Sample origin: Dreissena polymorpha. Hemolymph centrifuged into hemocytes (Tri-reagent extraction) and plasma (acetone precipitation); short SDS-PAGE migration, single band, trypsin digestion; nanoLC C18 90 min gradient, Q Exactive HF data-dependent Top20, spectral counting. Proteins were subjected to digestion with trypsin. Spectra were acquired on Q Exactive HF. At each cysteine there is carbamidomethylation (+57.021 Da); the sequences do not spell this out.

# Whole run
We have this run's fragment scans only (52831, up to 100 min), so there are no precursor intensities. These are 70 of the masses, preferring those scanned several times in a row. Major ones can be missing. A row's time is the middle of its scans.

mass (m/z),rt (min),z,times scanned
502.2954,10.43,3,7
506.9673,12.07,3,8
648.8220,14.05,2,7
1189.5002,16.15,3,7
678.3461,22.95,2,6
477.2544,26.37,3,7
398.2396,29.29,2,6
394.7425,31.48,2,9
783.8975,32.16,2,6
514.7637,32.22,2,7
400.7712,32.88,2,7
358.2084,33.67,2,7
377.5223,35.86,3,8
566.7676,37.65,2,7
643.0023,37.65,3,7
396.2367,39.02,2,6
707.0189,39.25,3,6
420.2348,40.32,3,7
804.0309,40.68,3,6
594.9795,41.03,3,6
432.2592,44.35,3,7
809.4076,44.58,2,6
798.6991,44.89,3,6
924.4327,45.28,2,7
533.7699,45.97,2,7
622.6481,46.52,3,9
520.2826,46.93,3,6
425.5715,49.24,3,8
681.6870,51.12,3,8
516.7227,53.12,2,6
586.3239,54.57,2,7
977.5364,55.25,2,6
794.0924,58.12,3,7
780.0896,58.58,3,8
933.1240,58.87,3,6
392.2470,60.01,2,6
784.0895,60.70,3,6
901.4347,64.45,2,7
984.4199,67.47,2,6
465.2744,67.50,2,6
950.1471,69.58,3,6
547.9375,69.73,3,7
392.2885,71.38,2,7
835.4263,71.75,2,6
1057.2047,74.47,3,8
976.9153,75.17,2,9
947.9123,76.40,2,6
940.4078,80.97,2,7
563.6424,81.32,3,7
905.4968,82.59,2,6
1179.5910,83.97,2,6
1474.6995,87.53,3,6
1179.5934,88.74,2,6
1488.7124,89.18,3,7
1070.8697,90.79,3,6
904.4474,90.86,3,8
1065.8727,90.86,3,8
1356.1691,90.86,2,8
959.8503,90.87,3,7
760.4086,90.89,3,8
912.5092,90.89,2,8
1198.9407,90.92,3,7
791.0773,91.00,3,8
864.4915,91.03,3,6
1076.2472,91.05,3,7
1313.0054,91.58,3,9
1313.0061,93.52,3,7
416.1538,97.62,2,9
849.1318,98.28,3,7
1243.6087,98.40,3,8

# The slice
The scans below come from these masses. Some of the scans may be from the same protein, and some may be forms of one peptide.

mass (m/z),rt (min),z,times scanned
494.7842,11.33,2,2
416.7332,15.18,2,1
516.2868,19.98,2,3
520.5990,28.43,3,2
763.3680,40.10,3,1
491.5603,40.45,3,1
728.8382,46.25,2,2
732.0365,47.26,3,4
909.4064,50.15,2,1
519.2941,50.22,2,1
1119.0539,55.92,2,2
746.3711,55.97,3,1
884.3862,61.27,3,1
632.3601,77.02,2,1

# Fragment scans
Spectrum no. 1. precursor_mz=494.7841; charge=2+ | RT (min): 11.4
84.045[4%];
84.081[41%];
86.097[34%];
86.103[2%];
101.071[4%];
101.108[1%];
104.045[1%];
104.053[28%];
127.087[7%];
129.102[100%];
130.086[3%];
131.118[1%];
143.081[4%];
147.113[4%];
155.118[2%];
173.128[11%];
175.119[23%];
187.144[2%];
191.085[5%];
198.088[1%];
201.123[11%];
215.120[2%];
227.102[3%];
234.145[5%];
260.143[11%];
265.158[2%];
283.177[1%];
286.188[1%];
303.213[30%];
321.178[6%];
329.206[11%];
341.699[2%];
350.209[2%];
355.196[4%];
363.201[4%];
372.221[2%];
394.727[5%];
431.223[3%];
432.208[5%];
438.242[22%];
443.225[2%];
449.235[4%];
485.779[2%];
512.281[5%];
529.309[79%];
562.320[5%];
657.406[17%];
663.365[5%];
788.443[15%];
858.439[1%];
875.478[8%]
Possible sequences:
* LSMKPEKR - very strong, 99%
Annotation:
  84.045 E-H2O immonium
  84.081 K-NH3 immonium
  86.097 L/I immonium
  101.108 K immonium
  104.053 M immonium
  173.128 a2
  175.119 y1
  201.123 b2
  227.102 int. PE
  260.143 int. MK
  265.158 y4++
  286.188 y2-NH3
  303.213 y2
  329.206 y5++
  355.196 int. KPE
  394.727 y6++
  438.242 y7++
  485.779 precursor-H2O++
  512.281 y4-NH3
  529.309 y4
  657.406 y5
  788.443 y6
  875.478 y7

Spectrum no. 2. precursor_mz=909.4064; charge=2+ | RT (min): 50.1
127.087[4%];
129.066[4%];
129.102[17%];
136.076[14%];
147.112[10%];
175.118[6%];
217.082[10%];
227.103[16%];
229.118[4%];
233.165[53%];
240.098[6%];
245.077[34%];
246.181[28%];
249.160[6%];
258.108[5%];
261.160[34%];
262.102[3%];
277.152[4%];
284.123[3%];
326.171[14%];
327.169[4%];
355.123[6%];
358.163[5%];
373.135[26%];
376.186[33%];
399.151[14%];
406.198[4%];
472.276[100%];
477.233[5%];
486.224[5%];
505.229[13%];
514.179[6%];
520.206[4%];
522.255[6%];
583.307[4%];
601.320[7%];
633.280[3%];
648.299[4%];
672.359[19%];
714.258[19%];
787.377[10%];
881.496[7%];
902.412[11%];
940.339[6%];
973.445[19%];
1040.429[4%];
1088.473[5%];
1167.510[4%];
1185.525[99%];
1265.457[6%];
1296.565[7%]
Possible sequences:
* FLDEQPDADDAEPEVK - very strong, 99%
Annotation:
  129.102 y1-H2O
  147.112 y1
  217.082 int. DE-CO
  227.103 int. EP
  229.118 int. LD
  233.165 a2
  240.098 int. EQ-H2O
  245.077 int. DE
  246.181 y2
  258.108 int. EQ
  261.160 b2
  284.123 int. PDA
  326.171 int. PEV
  355.123 int. DEQ-H2O
  358.163 int. LDE
  373.135 int. DEQ
  376.186 b3
  399.151 int. PDAD
  472.276 y4
  477.233 a4
  505.229 b4
  514.179 int. PDADD
  583.307 y5-H2O
  601.320 y5
  633.280 b5
  672.359 y6
  787.377 y7
  902.412 y8
  973.445 y9
  1088.473 y10
  1167.510 y11-H2O
  1185.525 y11
  1296.565 y12-NH3

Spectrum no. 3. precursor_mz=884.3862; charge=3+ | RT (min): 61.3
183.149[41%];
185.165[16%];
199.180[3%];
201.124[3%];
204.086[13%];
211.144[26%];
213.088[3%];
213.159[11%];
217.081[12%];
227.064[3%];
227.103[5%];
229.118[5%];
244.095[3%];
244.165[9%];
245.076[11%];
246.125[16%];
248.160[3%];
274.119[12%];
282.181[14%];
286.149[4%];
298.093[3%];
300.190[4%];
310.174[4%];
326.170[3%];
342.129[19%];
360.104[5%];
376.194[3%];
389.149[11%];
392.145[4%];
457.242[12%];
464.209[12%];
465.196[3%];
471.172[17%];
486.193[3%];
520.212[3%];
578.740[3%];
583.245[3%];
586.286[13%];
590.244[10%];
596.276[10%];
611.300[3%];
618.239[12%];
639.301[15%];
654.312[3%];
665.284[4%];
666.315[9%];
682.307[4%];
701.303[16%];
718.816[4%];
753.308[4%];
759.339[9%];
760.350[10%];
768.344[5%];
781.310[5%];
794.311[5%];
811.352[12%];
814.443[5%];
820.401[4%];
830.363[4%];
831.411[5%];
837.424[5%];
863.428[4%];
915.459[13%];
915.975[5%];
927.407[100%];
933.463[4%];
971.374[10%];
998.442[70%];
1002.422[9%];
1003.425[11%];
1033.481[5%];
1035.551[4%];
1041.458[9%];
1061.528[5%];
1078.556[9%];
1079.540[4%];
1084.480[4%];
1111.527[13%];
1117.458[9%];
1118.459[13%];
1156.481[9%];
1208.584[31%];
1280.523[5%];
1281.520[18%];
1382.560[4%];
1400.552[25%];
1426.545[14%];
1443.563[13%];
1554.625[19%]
Possible sequences:
* GGK[+43.0058]CHVECLDEDPIAPEDEFYK - strong, 90%
Annotation:
  282.181 int. PIA
  286.149 b3
  310.174 y2
  326.170 int. DPI
  342.129 int. EDP
  360.104 int. DED
  389.149 int. VEC
  392.145 int. DEF
  457.242 y3
  464.209 y7++
  471.172 int. PEDE
  486.193 b8++
  583.245 b5
  586.286 y4
  596.276 y10-NH3++
  618.239 int. PEDEF
  654.312 a6
  665.284 b6-NH3
  682.307 b6
  701.303 y5
  794.311 b7-NH3
  811.352 b7
  830.363 y6
  927.407 y7
  971.374 b8
  998.442 y8
  1084.480 b9
  1111.527 y9
  1208.584 y10
  1426.545 b12-NH3
  1443.563 b12

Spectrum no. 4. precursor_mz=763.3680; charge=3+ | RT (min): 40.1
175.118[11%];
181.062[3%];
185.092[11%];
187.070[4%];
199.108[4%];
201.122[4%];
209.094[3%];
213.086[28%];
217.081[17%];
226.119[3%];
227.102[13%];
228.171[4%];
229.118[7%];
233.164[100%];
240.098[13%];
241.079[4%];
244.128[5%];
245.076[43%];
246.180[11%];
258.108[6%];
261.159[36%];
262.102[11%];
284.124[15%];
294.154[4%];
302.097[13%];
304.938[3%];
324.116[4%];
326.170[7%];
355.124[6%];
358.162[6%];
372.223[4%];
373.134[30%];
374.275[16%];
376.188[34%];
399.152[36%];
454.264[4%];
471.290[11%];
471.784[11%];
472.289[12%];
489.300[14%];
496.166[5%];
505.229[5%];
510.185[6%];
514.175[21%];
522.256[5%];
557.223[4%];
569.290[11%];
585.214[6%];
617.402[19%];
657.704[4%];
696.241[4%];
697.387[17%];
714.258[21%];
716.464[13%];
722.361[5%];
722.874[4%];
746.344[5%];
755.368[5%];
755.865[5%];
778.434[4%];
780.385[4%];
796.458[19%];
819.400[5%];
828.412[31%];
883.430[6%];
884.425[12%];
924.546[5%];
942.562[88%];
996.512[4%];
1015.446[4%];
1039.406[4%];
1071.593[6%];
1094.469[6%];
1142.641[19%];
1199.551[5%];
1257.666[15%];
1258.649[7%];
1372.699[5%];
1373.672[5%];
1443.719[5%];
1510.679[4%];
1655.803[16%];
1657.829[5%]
Relative to scan 2, the neutral mass is about 470.28 Da heavier. The peaks in common include scan 2's b2, b3, b4 and y2. Moved by the same mass: scan 2's y1 to 617.402 (y5 here), y4 to 942.562 (y8 here), y5 to 1071.593 (y9 here), y6 to 1142.641 (y10 here), y7 to 1257.666 (y11 here).
Possible sequences:
* FLDEQPDADDAEPEVKDKVK - very strong, 99%
Annotation:
  185.092 int. PD-CO
  187.070 int. DA
  199.108 int. EP-CO
  201.122 int. LD-CO
  209.094 int. EP-H2O
  213.086 int. PD
  217.081 int. DE-CO
  226.119 int. QP
  227.102 int. EP
  228.171 y2-H2O
  229.118 int. LD
  233.164 a2
  240.098 int. EQ-H2O
  244.128 int. KD
  245.076 int. DE
  246.180 y2
  258.108 int. EQ
  261.159 b2
  284.124 int. PDA
  302.097 int. DAD
  326.170 int. PEV
  355.124 int. DEQ-H2O
  358.162 int. LDE
  372.223 int. KDK
  373.134 int. DEQ
  374.275 y3
  376.188 b3
  399.152 int. PDAD
  454.264 int. PEVK
  471.290 y4-H2O
  471.784 y8++
  472.289 y8++ M+1
  489.300 y4
  505.229 b4
  514.175 int. PDADD
  569.290 int. PEVKD
  585.214 int. PDADDA
  617.402 y5
  697.387 int. PEVKDK
  716.464 y6
  722.361 y13++
  819.400 y15-H2O++
  828.412 y15++
  883.430 y16-H2O++
  924.546 y8-H2O
  942.562 y8
  1071.593 y9
  1142.641 y10
  1257.666 y11
  1372.699 y12
  1443.719 y13
  1655.803 y15

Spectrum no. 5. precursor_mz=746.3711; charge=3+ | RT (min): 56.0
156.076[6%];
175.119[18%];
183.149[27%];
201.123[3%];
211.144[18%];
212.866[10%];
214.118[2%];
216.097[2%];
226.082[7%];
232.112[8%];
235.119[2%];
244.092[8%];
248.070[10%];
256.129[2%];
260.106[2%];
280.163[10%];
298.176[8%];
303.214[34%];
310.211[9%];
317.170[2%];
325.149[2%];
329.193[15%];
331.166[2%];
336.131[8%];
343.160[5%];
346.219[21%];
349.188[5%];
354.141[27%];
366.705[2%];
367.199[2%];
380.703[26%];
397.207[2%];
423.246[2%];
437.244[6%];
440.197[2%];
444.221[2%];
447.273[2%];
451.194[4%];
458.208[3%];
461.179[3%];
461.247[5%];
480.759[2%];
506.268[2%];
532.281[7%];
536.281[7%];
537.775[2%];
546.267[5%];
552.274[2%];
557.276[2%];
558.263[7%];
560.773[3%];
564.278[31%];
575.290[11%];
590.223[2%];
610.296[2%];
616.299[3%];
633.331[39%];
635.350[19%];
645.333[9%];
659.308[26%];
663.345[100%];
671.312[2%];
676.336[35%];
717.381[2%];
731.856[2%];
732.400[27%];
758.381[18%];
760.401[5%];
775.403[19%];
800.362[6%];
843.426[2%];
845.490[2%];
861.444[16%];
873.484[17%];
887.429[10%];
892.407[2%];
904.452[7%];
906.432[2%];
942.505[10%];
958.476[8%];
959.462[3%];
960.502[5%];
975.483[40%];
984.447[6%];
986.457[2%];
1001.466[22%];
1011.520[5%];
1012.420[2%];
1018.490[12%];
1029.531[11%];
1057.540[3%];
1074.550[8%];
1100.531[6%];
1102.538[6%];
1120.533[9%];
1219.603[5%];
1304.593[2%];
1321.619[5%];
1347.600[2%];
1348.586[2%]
Possible sequences:
* TDHPLVPISCVNEVTNDK[+43.0058]R - strong, 90%
Annotation:
  175.119 y1
  183.149 int. PL-CO
  201.123 int. IS
  211.144 int. PL
  214.118 int. VN
  216.097 int. TN
  226.082 int. NE-H2O
  232.112 int. CV-CO
  235.119 int. HP
  244.092 int. NE
  248.070 int. SC
  260.106 int. CV
  280.163 int. PIS-H2O
  298.176 int. PIS
  310.211 int. PLV
  325.149 int. VNE-H2O
  329.193 y2-NH3
  336.131 b3-H2O
  343.160 int. VNE
  346.219 y2
  354.141 b3
  380.703 b7++
  437.244 b8++
  444.221 y3-NH3
  447.273 int. HPLV
  451.194 b4
  458.208 int. PISC
  461.179 int. SCVN
  461.247 y3
  480.759 b9++
  536.281 a5
  546.267 b5-H2O
  557.276 y4-H2O
  558.263 y4-NH3
  560.773 b10++
  564.278 b5
  575.290 y4
  635.350 a6
  645.333 b6-H2O
  659.308 y5-NH3
  663.345 b6
  676.336 y5
  731.856 b13++
  732.400 a7
  758.381 y6-NH3
  760.401 b7
  775.403 y6
  845.490 a8
  873.484 b8
  887.429 y7-NH3
  904.452 y7
  942.505 b9-H2O
  960.502 b9
  1001.466 y8-NH3
  1018.490 y8
  1100.531 y9-NH3
  1102.538 b10-H2O
  1120.533 b10
  1219.603 b11
  1347.600 y11-NH3

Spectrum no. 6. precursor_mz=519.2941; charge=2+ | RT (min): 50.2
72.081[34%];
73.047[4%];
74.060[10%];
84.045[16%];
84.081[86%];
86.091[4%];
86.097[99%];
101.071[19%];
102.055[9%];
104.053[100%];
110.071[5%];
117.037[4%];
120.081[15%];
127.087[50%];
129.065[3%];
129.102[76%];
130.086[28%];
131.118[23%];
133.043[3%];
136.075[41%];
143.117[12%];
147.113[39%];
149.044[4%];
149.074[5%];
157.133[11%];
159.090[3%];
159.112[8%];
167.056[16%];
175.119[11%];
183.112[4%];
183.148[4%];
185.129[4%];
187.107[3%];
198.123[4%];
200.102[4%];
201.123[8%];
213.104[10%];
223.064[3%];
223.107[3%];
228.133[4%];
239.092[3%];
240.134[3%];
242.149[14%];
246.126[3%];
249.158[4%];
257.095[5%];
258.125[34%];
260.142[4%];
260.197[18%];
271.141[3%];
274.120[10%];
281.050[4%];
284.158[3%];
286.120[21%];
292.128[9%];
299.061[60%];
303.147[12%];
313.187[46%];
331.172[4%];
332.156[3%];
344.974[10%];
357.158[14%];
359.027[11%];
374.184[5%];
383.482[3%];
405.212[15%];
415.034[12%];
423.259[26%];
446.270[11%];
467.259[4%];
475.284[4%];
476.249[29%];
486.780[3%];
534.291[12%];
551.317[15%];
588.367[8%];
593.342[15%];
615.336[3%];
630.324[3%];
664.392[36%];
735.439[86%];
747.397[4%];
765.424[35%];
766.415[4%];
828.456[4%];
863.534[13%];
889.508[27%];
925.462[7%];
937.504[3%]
Possible sequences:
* MK[+43.0058]ALQYIK - strong, 85%
* [+43.0058]-MKALQYIK - very weak, 5%
The peaks do not settle the modification site.
Annotation, assuming the first:
  84.045 Q-NH3 immonium
  84.081 K-NH3 immonium
  86.097 L/I immonium
  101.071 Q immonium
  104.053 M immonium
  129.102 y1-H2O
  130.086 y1-NH3
  136.075 Y immonium
  147.113 y1
  260.197 y2
  286.120 b2-NH3
  303.147 b2
  313.187 int. ALQ
  357.158 b3-NH3
  374.184 b3
  405.212 int. LQY
  423.259 y3
  476.249 int. ALQY
  534.291 y4-NH3
  551.317 y4
  615.336 b5
  664.392 y5
  735.439 y6
  889.508 y7-NH3

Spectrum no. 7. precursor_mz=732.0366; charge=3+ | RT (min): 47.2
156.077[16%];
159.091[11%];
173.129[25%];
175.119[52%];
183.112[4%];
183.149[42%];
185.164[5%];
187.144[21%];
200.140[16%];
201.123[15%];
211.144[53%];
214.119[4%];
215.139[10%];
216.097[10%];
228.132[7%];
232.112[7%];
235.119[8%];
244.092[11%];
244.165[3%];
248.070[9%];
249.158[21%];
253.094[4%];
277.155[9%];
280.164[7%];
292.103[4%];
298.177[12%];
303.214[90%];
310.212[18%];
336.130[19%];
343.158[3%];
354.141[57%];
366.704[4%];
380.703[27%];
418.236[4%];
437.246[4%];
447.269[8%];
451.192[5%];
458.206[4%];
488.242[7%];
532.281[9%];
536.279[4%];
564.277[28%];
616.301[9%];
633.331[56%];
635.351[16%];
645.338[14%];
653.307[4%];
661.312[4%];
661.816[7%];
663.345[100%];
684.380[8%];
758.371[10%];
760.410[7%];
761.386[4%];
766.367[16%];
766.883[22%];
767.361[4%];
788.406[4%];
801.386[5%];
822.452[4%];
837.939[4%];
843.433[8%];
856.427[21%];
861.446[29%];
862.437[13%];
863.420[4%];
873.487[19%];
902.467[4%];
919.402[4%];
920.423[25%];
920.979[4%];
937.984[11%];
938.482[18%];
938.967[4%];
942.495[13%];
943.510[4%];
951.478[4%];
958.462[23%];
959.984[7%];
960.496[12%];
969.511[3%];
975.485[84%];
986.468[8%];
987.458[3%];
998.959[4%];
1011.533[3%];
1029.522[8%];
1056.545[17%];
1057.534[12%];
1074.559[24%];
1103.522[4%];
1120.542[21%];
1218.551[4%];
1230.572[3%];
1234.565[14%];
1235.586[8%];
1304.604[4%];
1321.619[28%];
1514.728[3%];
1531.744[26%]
Against scan 5, this peptide measures about 43.00 Da lighter. Recurring here: that scan's b5, b6, b7, b7++, b8, b8++, b10 and y1. Moved by the same mass: scan 5's y2 to 303.214, y3 to 418.236, y4 to 532.281, y5 to 633.331, y7 to 861.446.
Possible sequences:
* TDHPLVPISCVNEVTNDKR - very strong, 99%
Annotation:
  173.129 int. IS-CO
  175.119 y1
  183.112 int. IS-H2O
  183.149 int. PL-CO
  201.123 int. IS
  211.144 int. PL
  214.119 int. VN
  216.097 int. TN
  235.119 int. HP
  244.092 int. NE
  248.070 int. SC
  253.094 int. DH
  280.164 int. PIS-H2O
  298.177 int. PIS
  303.214 y2
  310.212 int. PLV
  336.130 b3-H2O
  343.158 int. VNE
  354.141 b3
  366.704 y6++
  380.703 b7++
  418.236 y3
  437.246 b8++
  447.269 int. HPLV
  451.192 b4
  458.206 int. PISC
  488.242 y8++
  532.281 y4
  536.279 a5
  564.277 b5
  616.301 y5-NH3
  633.331 y5
  635.351 a6
  645.338 b6-H2O
  661.312 y11++
  663.345 b6
  760.410 b7
  766.367 y13++
  843.433 y7-H2O
  861.446 y7
  873.487 b8
  920.979 y16++
  942.495 b9-H2O
  958.462 y8-NH3
  975.485 y8
  1056.545 y9-H2O
  1057.534 y9-NH3
  1074.559 y9
  1120.542 b10
  1234.565 y10
  1304.604 y11-NH3
  1321.619 y11
  1514.728 y13-NH3
  1531.744 y13

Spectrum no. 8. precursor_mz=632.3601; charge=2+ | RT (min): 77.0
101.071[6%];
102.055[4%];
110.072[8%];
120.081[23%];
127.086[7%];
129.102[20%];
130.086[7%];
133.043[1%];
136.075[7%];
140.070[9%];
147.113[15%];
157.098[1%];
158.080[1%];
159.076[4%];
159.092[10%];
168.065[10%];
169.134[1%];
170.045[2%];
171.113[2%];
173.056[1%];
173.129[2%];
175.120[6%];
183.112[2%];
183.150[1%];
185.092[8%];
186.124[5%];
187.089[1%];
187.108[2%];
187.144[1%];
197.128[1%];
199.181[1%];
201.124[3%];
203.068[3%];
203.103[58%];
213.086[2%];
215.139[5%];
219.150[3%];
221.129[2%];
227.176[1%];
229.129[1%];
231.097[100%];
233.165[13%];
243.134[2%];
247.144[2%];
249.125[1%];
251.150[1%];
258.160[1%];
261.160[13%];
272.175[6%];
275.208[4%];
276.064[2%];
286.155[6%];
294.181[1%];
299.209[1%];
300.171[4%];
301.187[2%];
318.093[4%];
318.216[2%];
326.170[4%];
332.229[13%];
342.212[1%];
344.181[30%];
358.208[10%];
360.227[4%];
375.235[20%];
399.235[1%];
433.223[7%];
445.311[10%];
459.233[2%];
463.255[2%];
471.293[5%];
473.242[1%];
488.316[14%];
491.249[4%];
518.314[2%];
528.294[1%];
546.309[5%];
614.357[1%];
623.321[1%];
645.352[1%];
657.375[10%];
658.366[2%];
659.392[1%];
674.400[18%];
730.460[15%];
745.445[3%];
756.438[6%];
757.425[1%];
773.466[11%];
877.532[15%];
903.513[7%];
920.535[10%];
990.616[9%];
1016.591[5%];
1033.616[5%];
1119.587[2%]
Possible sequences:
* TELFVWIGK[+43.0058]K - strong, 90%
Annotation:
  102.055 E immonium
  120.081 F immonium
  129.102 y1-H2O
  130.086 y1-NH3
  147.113 y1
  159.092 W immonium
  171.113 int. IG
  203.103 a2
  213.086 b2-H2O
  215.139 int. EL-CO
  219.150 int. FV-CO
  229.129 int. GK[+43.0058]
  231.097 b2
  233.165 int. LF-CO
  243.134 int. EL
  247.144 int. FV
  258.160 int. VW-CO
  261.160 int. LF
  272.175 int. WI-CO
  286.155 int. VW
  300.171 int. WI
  301.187 y2-NH3
  318.216 y2
  326.170 b3-H2O
  342.212 int. IGK[+43.0058]
  344.181 b3
  358.208 y3-NH3
  360.227 int. LFV
  375.235 y3
  433.223 int. FVW
  463.255 a4
  471.293 y4-NH3
  473.242 b4-H2O
  488.316 y4
  491.249 b4
  528.294 int. WIGK[+43.0058]
  546.309 int. LFVW
  657.375 y5-NH3
  674.400 y5
  756.438 y6-NH3
  773.466 y6
  903.513 y7-NH3
  920.535 y7
  1016.591 y8-NH3
  1033.616 y8

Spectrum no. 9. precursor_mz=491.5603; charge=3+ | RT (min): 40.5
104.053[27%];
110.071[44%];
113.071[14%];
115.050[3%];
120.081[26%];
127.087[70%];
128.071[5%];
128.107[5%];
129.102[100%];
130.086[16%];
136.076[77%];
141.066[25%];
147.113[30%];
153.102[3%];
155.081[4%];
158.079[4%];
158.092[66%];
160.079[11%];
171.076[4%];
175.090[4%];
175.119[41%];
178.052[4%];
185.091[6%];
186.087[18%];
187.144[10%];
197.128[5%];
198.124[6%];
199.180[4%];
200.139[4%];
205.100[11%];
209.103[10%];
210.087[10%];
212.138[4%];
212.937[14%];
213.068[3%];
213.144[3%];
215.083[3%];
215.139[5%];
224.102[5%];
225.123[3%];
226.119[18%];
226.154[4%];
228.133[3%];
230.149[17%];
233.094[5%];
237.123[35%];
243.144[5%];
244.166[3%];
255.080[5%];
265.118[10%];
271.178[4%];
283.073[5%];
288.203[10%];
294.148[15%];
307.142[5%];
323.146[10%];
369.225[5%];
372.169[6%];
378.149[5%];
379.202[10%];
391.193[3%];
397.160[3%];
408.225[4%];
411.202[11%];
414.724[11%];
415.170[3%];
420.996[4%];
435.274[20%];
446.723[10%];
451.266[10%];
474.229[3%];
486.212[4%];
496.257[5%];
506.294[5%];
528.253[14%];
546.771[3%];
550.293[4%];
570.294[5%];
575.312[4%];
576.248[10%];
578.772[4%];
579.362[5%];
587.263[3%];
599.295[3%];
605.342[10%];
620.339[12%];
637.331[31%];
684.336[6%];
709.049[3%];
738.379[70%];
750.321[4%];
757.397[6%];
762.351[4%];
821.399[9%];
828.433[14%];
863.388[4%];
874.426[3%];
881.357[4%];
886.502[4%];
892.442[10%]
Possible sequences:
* NAMTYAHNYLM[+15.9949]K - very strong, 99%
Annotation:
  104.053 M immonium
  110.071 H immonium
  129.102 y1-H2O
  130.086 y1-NH3
  136.076 Y immonium
  147.113 y1
  158.092 a2
  186.087 b2
  230.149 y2-CH4SO
  294.148 y2
  323.146 int. AHN
  372.169 int. YAH
  379.202 y6-CH4SO++
  411.202 y6++
  414.724 y7-CH4SO++
  415.170 int. HNY
  446.723 y7++
  486.212 int. YAHN
  496.257 y8-CH4SO++
  506.294 y4-CH4SO
  528.253 y8++
  570.294 y4
  578.772 y9++
  620.339 y5-CH4SO
  684.336 y5
  757.397 y6-CH4SO
  821.399 y6
  828.433 y7-CH4SO
  892.442 y7

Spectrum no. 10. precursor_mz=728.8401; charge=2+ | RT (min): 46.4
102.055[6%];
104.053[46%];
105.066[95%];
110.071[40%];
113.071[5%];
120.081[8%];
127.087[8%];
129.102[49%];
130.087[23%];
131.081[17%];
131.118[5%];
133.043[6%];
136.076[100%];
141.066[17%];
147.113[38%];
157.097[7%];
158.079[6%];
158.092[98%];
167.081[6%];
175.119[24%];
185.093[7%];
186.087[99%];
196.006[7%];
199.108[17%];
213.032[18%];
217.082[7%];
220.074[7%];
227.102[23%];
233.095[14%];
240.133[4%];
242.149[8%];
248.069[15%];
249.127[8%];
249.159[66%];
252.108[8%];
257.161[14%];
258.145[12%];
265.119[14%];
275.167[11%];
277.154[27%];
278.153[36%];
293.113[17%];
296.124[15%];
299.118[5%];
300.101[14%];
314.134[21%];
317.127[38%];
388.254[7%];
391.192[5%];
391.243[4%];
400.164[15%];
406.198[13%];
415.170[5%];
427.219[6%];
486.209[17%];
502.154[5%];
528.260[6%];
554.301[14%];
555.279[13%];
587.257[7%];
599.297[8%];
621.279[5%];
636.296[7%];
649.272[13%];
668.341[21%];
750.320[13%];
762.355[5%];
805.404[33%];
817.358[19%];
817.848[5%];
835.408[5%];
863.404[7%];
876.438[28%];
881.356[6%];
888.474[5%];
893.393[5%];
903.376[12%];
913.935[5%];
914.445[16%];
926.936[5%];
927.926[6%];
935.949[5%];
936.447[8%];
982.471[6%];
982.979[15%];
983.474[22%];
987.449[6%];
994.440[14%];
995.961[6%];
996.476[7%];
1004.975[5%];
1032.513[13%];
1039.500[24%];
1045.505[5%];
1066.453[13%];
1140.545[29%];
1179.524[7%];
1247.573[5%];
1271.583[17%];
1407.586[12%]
Compared with scan 9, this peptide measures about 15.99 Da lighter. Shared peaks include scan 9's b2 and y1. Shifted by that mass: scan 9's y2 to 278.153, y4 to 554.301, y5 to 668.341, y6 to 805.404, y7 to 876.438.
Possible sequences:
* NAMTYAHNYLMK - very strong, 99%
Annotation:
  104.053 M immonium
  110.071 H immonium
  129.102 y1-H2O
  130.087 y1-NH3
  136.076 Y immonium
  147.113 y1
  158.092 a2
  186.087 b2
  233.095 int. MT
  252.108 int. HN
  265.119 int. TY
  278.153 y2
  299.118 b3-H2O
  300.101 b3-NH3
  317.127 b3
  400.164 b4-H2O
  415.170 int. HNY
  486.209 int. YAHN
  554.301 y4
  636.296 y10++
  668.341 y5
  805.404 y6
  876.438 y7
  903.376 b8
  1039.500 y8
  1066.453 b9
  1140.545 y9
  1179.524 b10
  1271.583 y10
Likely also present: IYEFPECDDEEENKIQK [z=3] - b2 277.154, y3 388.254, b3 406.198, y7 888.474, y10 1247.573

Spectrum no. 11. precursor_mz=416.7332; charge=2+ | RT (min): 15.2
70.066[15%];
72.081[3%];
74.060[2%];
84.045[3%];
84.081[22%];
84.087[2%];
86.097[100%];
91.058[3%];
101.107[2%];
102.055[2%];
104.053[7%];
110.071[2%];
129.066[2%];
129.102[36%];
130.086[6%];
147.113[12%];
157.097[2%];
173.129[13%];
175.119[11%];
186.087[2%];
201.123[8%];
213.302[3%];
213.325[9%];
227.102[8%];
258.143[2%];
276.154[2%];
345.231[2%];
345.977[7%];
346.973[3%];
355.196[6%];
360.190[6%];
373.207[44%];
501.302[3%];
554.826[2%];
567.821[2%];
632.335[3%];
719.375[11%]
Against scan 1, the neutral mass is about 156.10 Da lighter. Recurring here: scan 1's b2. Shifted by that mass: scan 1's y2 to 147.113 (y1 here), y4 to 373.207 (y3 here), y5 to 501.302 (y4 here), y6 to 632.335 (y5 here), y7 to 719.375 (y6 here).
Possible sequences:
* LSMKPEK - very strong, 99%
Annotation:
  70.066 P immonium
  84.045 E-H2O immonium
  84.081 K-NH3 immonium
  86.097 L/I immonium
  101.107 K immonium
  102.055 E immonium
  104.053 M immonium
  129.102 y1-H2O
  130.086 y1-NH3
  147.113 y1
  173.129 a2
  201.123 b2
  227.102 int. PE
  258.143 y2-H2O
  276.154 y2
  355.196 y3-H2O
  360.190 y6++
  373.207 y3
  501.302 y4
  632.335 y5
  719.375 y6

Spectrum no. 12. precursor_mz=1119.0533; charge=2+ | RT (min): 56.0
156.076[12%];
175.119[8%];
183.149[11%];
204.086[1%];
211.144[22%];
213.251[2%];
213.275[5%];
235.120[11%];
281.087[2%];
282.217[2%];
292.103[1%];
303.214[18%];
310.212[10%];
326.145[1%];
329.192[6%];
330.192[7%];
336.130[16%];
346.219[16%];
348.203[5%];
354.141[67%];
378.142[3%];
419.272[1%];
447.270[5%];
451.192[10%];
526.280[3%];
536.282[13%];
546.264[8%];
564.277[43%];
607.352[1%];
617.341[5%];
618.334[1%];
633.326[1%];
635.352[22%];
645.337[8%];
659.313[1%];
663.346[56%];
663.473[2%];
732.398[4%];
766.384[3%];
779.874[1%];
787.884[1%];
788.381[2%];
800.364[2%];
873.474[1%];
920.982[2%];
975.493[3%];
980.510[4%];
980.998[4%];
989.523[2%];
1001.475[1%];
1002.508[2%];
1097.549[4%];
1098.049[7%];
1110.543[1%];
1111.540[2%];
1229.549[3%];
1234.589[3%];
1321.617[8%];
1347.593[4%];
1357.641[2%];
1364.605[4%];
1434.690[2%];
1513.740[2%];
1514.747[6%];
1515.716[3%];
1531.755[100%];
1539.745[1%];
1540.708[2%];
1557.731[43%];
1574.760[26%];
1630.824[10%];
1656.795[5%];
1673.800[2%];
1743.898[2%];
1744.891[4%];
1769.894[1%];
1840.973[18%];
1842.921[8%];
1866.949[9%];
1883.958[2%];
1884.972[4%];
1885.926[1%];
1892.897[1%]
Same neutral mass and time as scan 5, whose b3, b4, b5, b6, b8 and y2 are here too. So this is probably the same peptide, though this scan can't settle it alone.
Possible sequences: not identified

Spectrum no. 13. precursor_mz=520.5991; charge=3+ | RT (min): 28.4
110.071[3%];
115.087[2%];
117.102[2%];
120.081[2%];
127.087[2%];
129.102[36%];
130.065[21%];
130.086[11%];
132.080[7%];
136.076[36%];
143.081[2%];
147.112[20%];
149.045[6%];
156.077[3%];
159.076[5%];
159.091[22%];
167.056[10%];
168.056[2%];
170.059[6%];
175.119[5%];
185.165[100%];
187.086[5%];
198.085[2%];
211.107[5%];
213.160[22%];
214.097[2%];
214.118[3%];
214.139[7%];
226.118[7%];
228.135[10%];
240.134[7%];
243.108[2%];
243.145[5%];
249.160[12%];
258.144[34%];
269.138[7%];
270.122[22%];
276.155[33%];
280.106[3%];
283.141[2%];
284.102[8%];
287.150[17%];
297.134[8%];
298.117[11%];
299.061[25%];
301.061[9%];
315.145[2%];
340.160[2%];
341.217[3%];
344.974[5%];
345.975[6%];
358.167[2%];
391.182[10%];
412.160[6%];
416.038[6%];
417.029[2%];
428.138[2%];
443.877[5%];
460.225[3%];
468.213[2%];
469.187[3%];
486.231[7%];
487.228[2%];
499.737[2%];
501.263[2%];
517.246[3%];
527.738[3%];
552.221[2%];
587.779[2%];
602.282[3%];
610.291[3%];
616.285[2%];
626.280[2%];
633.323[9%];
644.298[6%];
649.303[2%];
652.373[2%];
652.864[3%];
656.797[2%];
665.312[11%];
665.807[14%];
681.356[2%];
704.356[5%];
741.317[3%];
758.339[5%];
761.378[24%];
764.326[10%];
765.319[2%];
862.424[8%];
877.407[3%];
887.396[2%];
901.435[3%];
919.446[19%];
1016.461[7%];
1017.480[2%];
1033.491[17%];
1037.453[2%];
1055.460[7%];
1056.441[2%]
Possible sequences:
* LVQWNGTGANKDEK - very strong, 99%
Annotation:
  129.102 y1-H2O
  130.086 y1-NH3
  147.112 y1
  159.076 int. GT
  159.091 W immonium
  185.165 a2
  213.160 b2
  228.135 int. VQ
  243.108 int. GAN
  243.145 int. NK
  258.144 y2-H2O
  276.155 y2
  287.150 int. QW-CO
  315.145 int. QW
  341.217 b3
  391.182 y3
  460.225 y9++
  501.263 y4-H2O
  517.246 y10++
  610.291 y11++
  633.323 y5
  665.312 y12-H2O++
  665.807 y12-NH3++
  704.356 y6
  761.378 y7
  862.424 y8
  901.435 y9-H2O
  919.446 y9
  1016.461 y10-NH3
  1033.491 y10

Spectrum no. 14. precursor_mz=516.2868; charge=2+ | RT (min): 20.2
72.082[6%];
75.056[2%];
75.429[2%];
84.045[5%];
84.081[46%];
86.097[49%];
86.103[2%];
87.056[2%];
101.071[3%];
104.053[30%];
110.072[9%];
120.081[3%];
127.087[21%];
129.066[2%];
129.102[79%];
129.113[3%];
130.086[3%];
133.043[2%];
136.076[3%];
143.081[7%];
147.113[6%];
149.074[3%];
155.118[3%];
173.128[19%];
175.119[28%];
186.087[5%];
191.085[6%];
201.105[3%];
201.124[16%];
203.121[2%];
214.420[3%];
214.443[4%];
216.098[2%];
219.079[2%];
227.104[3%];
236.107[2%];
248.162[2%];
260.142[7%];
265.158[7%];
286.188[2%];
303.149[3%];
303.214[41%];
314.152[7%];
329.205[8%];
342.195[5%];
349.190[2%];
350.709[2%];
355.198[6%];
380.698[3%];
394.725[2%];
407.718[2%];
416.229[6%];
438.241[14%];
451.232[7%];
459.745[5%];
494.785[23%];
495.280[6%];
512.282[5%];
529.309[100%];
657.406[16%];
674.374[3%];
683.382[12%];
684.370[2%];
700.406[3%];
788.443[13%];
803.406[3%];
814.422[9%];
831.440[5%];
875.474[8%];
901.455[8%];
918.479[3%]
Compared with scan 1, the neutral mass is about 43.01 Da heavier. Recurring here: scan 1's b2, y1, y2, y4 and y4++. Moved by the same mass, divided by the ion's charge: that scan's y5 to 700.406, y5++ to 350.709, y6++ to 416.229, y7 to 918.479, y7++ to 459.745.
Possible sequences:
* LSMK[+43.0058]PEKR - strong, 90%
Annotation:
  84.045 E-H2O immonium
  84.081 K-NH3 immonium
  86.097 L/I immonium
  104.053 M immonium
  129.113 R immonium
  173.128 a2
  175.119 y1
  191.085 int. SM-CO
  201.124 b2
  219.079 int. SM
  227.104 int. PE
  265.158 y4++
  286.188 y2-NH3
  303.149 int. MK[+43.0058]
  303.214 y2
  314.152 b3-H2O
  342.195 y5-NH3++
  350.709 y5++
  355.198 int. PEK
  407.718 y6-NH3++
  416.229 y6++
  451.232 y7-NH3++
  459.745 y7++
  512.282 y4-NH3
  529.309 y4
  683.382 y5-NH3
  700.406 y5
  814.422 y6-NH3
  901.455 y7-NH3
  918.479 y7

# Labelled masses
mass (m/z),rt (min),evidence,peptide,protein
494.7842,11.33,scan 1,LSMKPEKR,Actin-modulator (A0A9D4GPX7)
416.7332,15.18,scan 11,LSMKPEK,Actin-modulator (A0A9D4GPX7)
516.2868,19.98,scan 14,LSMK[+43.0058]PEKR,Actin-modulator (A0A9D4GPX7)
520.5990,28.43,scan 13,LVQWNGTGANKDEK,Actin-modulator (A0A9D4GPX7)
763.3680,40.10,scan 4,FLDEQPDADDAEPEVKDKVK,Actin-modulator (A0A9D4GPX7)
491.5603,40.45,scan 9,NAMTYAHNYLM[+15.9949]K,Actin-modulator (A0A9D4GPX7)
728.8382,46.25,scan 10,NAMTYAHNYLMK,Actin-modulator (A0A9D4GPX7)
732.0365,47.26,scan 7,TDHPLVPISCVNEVTNDKR,Actin-modulator (A0A9D4GPX7)
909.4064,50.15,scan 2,FLDEQPDADDAEPEVK,Actin-modulator (A0A9D4GPX7)
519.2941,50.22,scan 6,MK[+43.0058]ALQYIK (site uncertain),Actin-modulator (A0A9D4GPX7)
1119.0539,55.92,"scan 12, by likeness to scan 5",TDHPLVPISCVNEVTNDK[+43.0058]R,Actin-modulator (A0A9D4GPX7)
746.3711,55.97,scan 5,TDHPLVPISCVNEVTNDK[+43.0058]R,Actin-modulator (A0A9D4GPX7)
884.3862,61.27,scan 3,GGK[+43.0058]CHVECLDEDPIAPEDEFYK,Actin-modulator (A0A9D4GPX7)
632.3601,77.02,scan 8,TELFVWIGK[+43.0058]K,Actin-modulator (A0A9D4GPX7)

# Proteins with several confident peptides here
- Scans 1, 2, 3, 4, 5, 6, 7, 8, 9, 10, 11, 13 and 14: 10 peptides of Actin-modulator (DPMN_121119, A0A9D4GPX7). These scans cover residues 203-224, 231-272, 284-291, 312-321 and 329-359 of its 366 residues.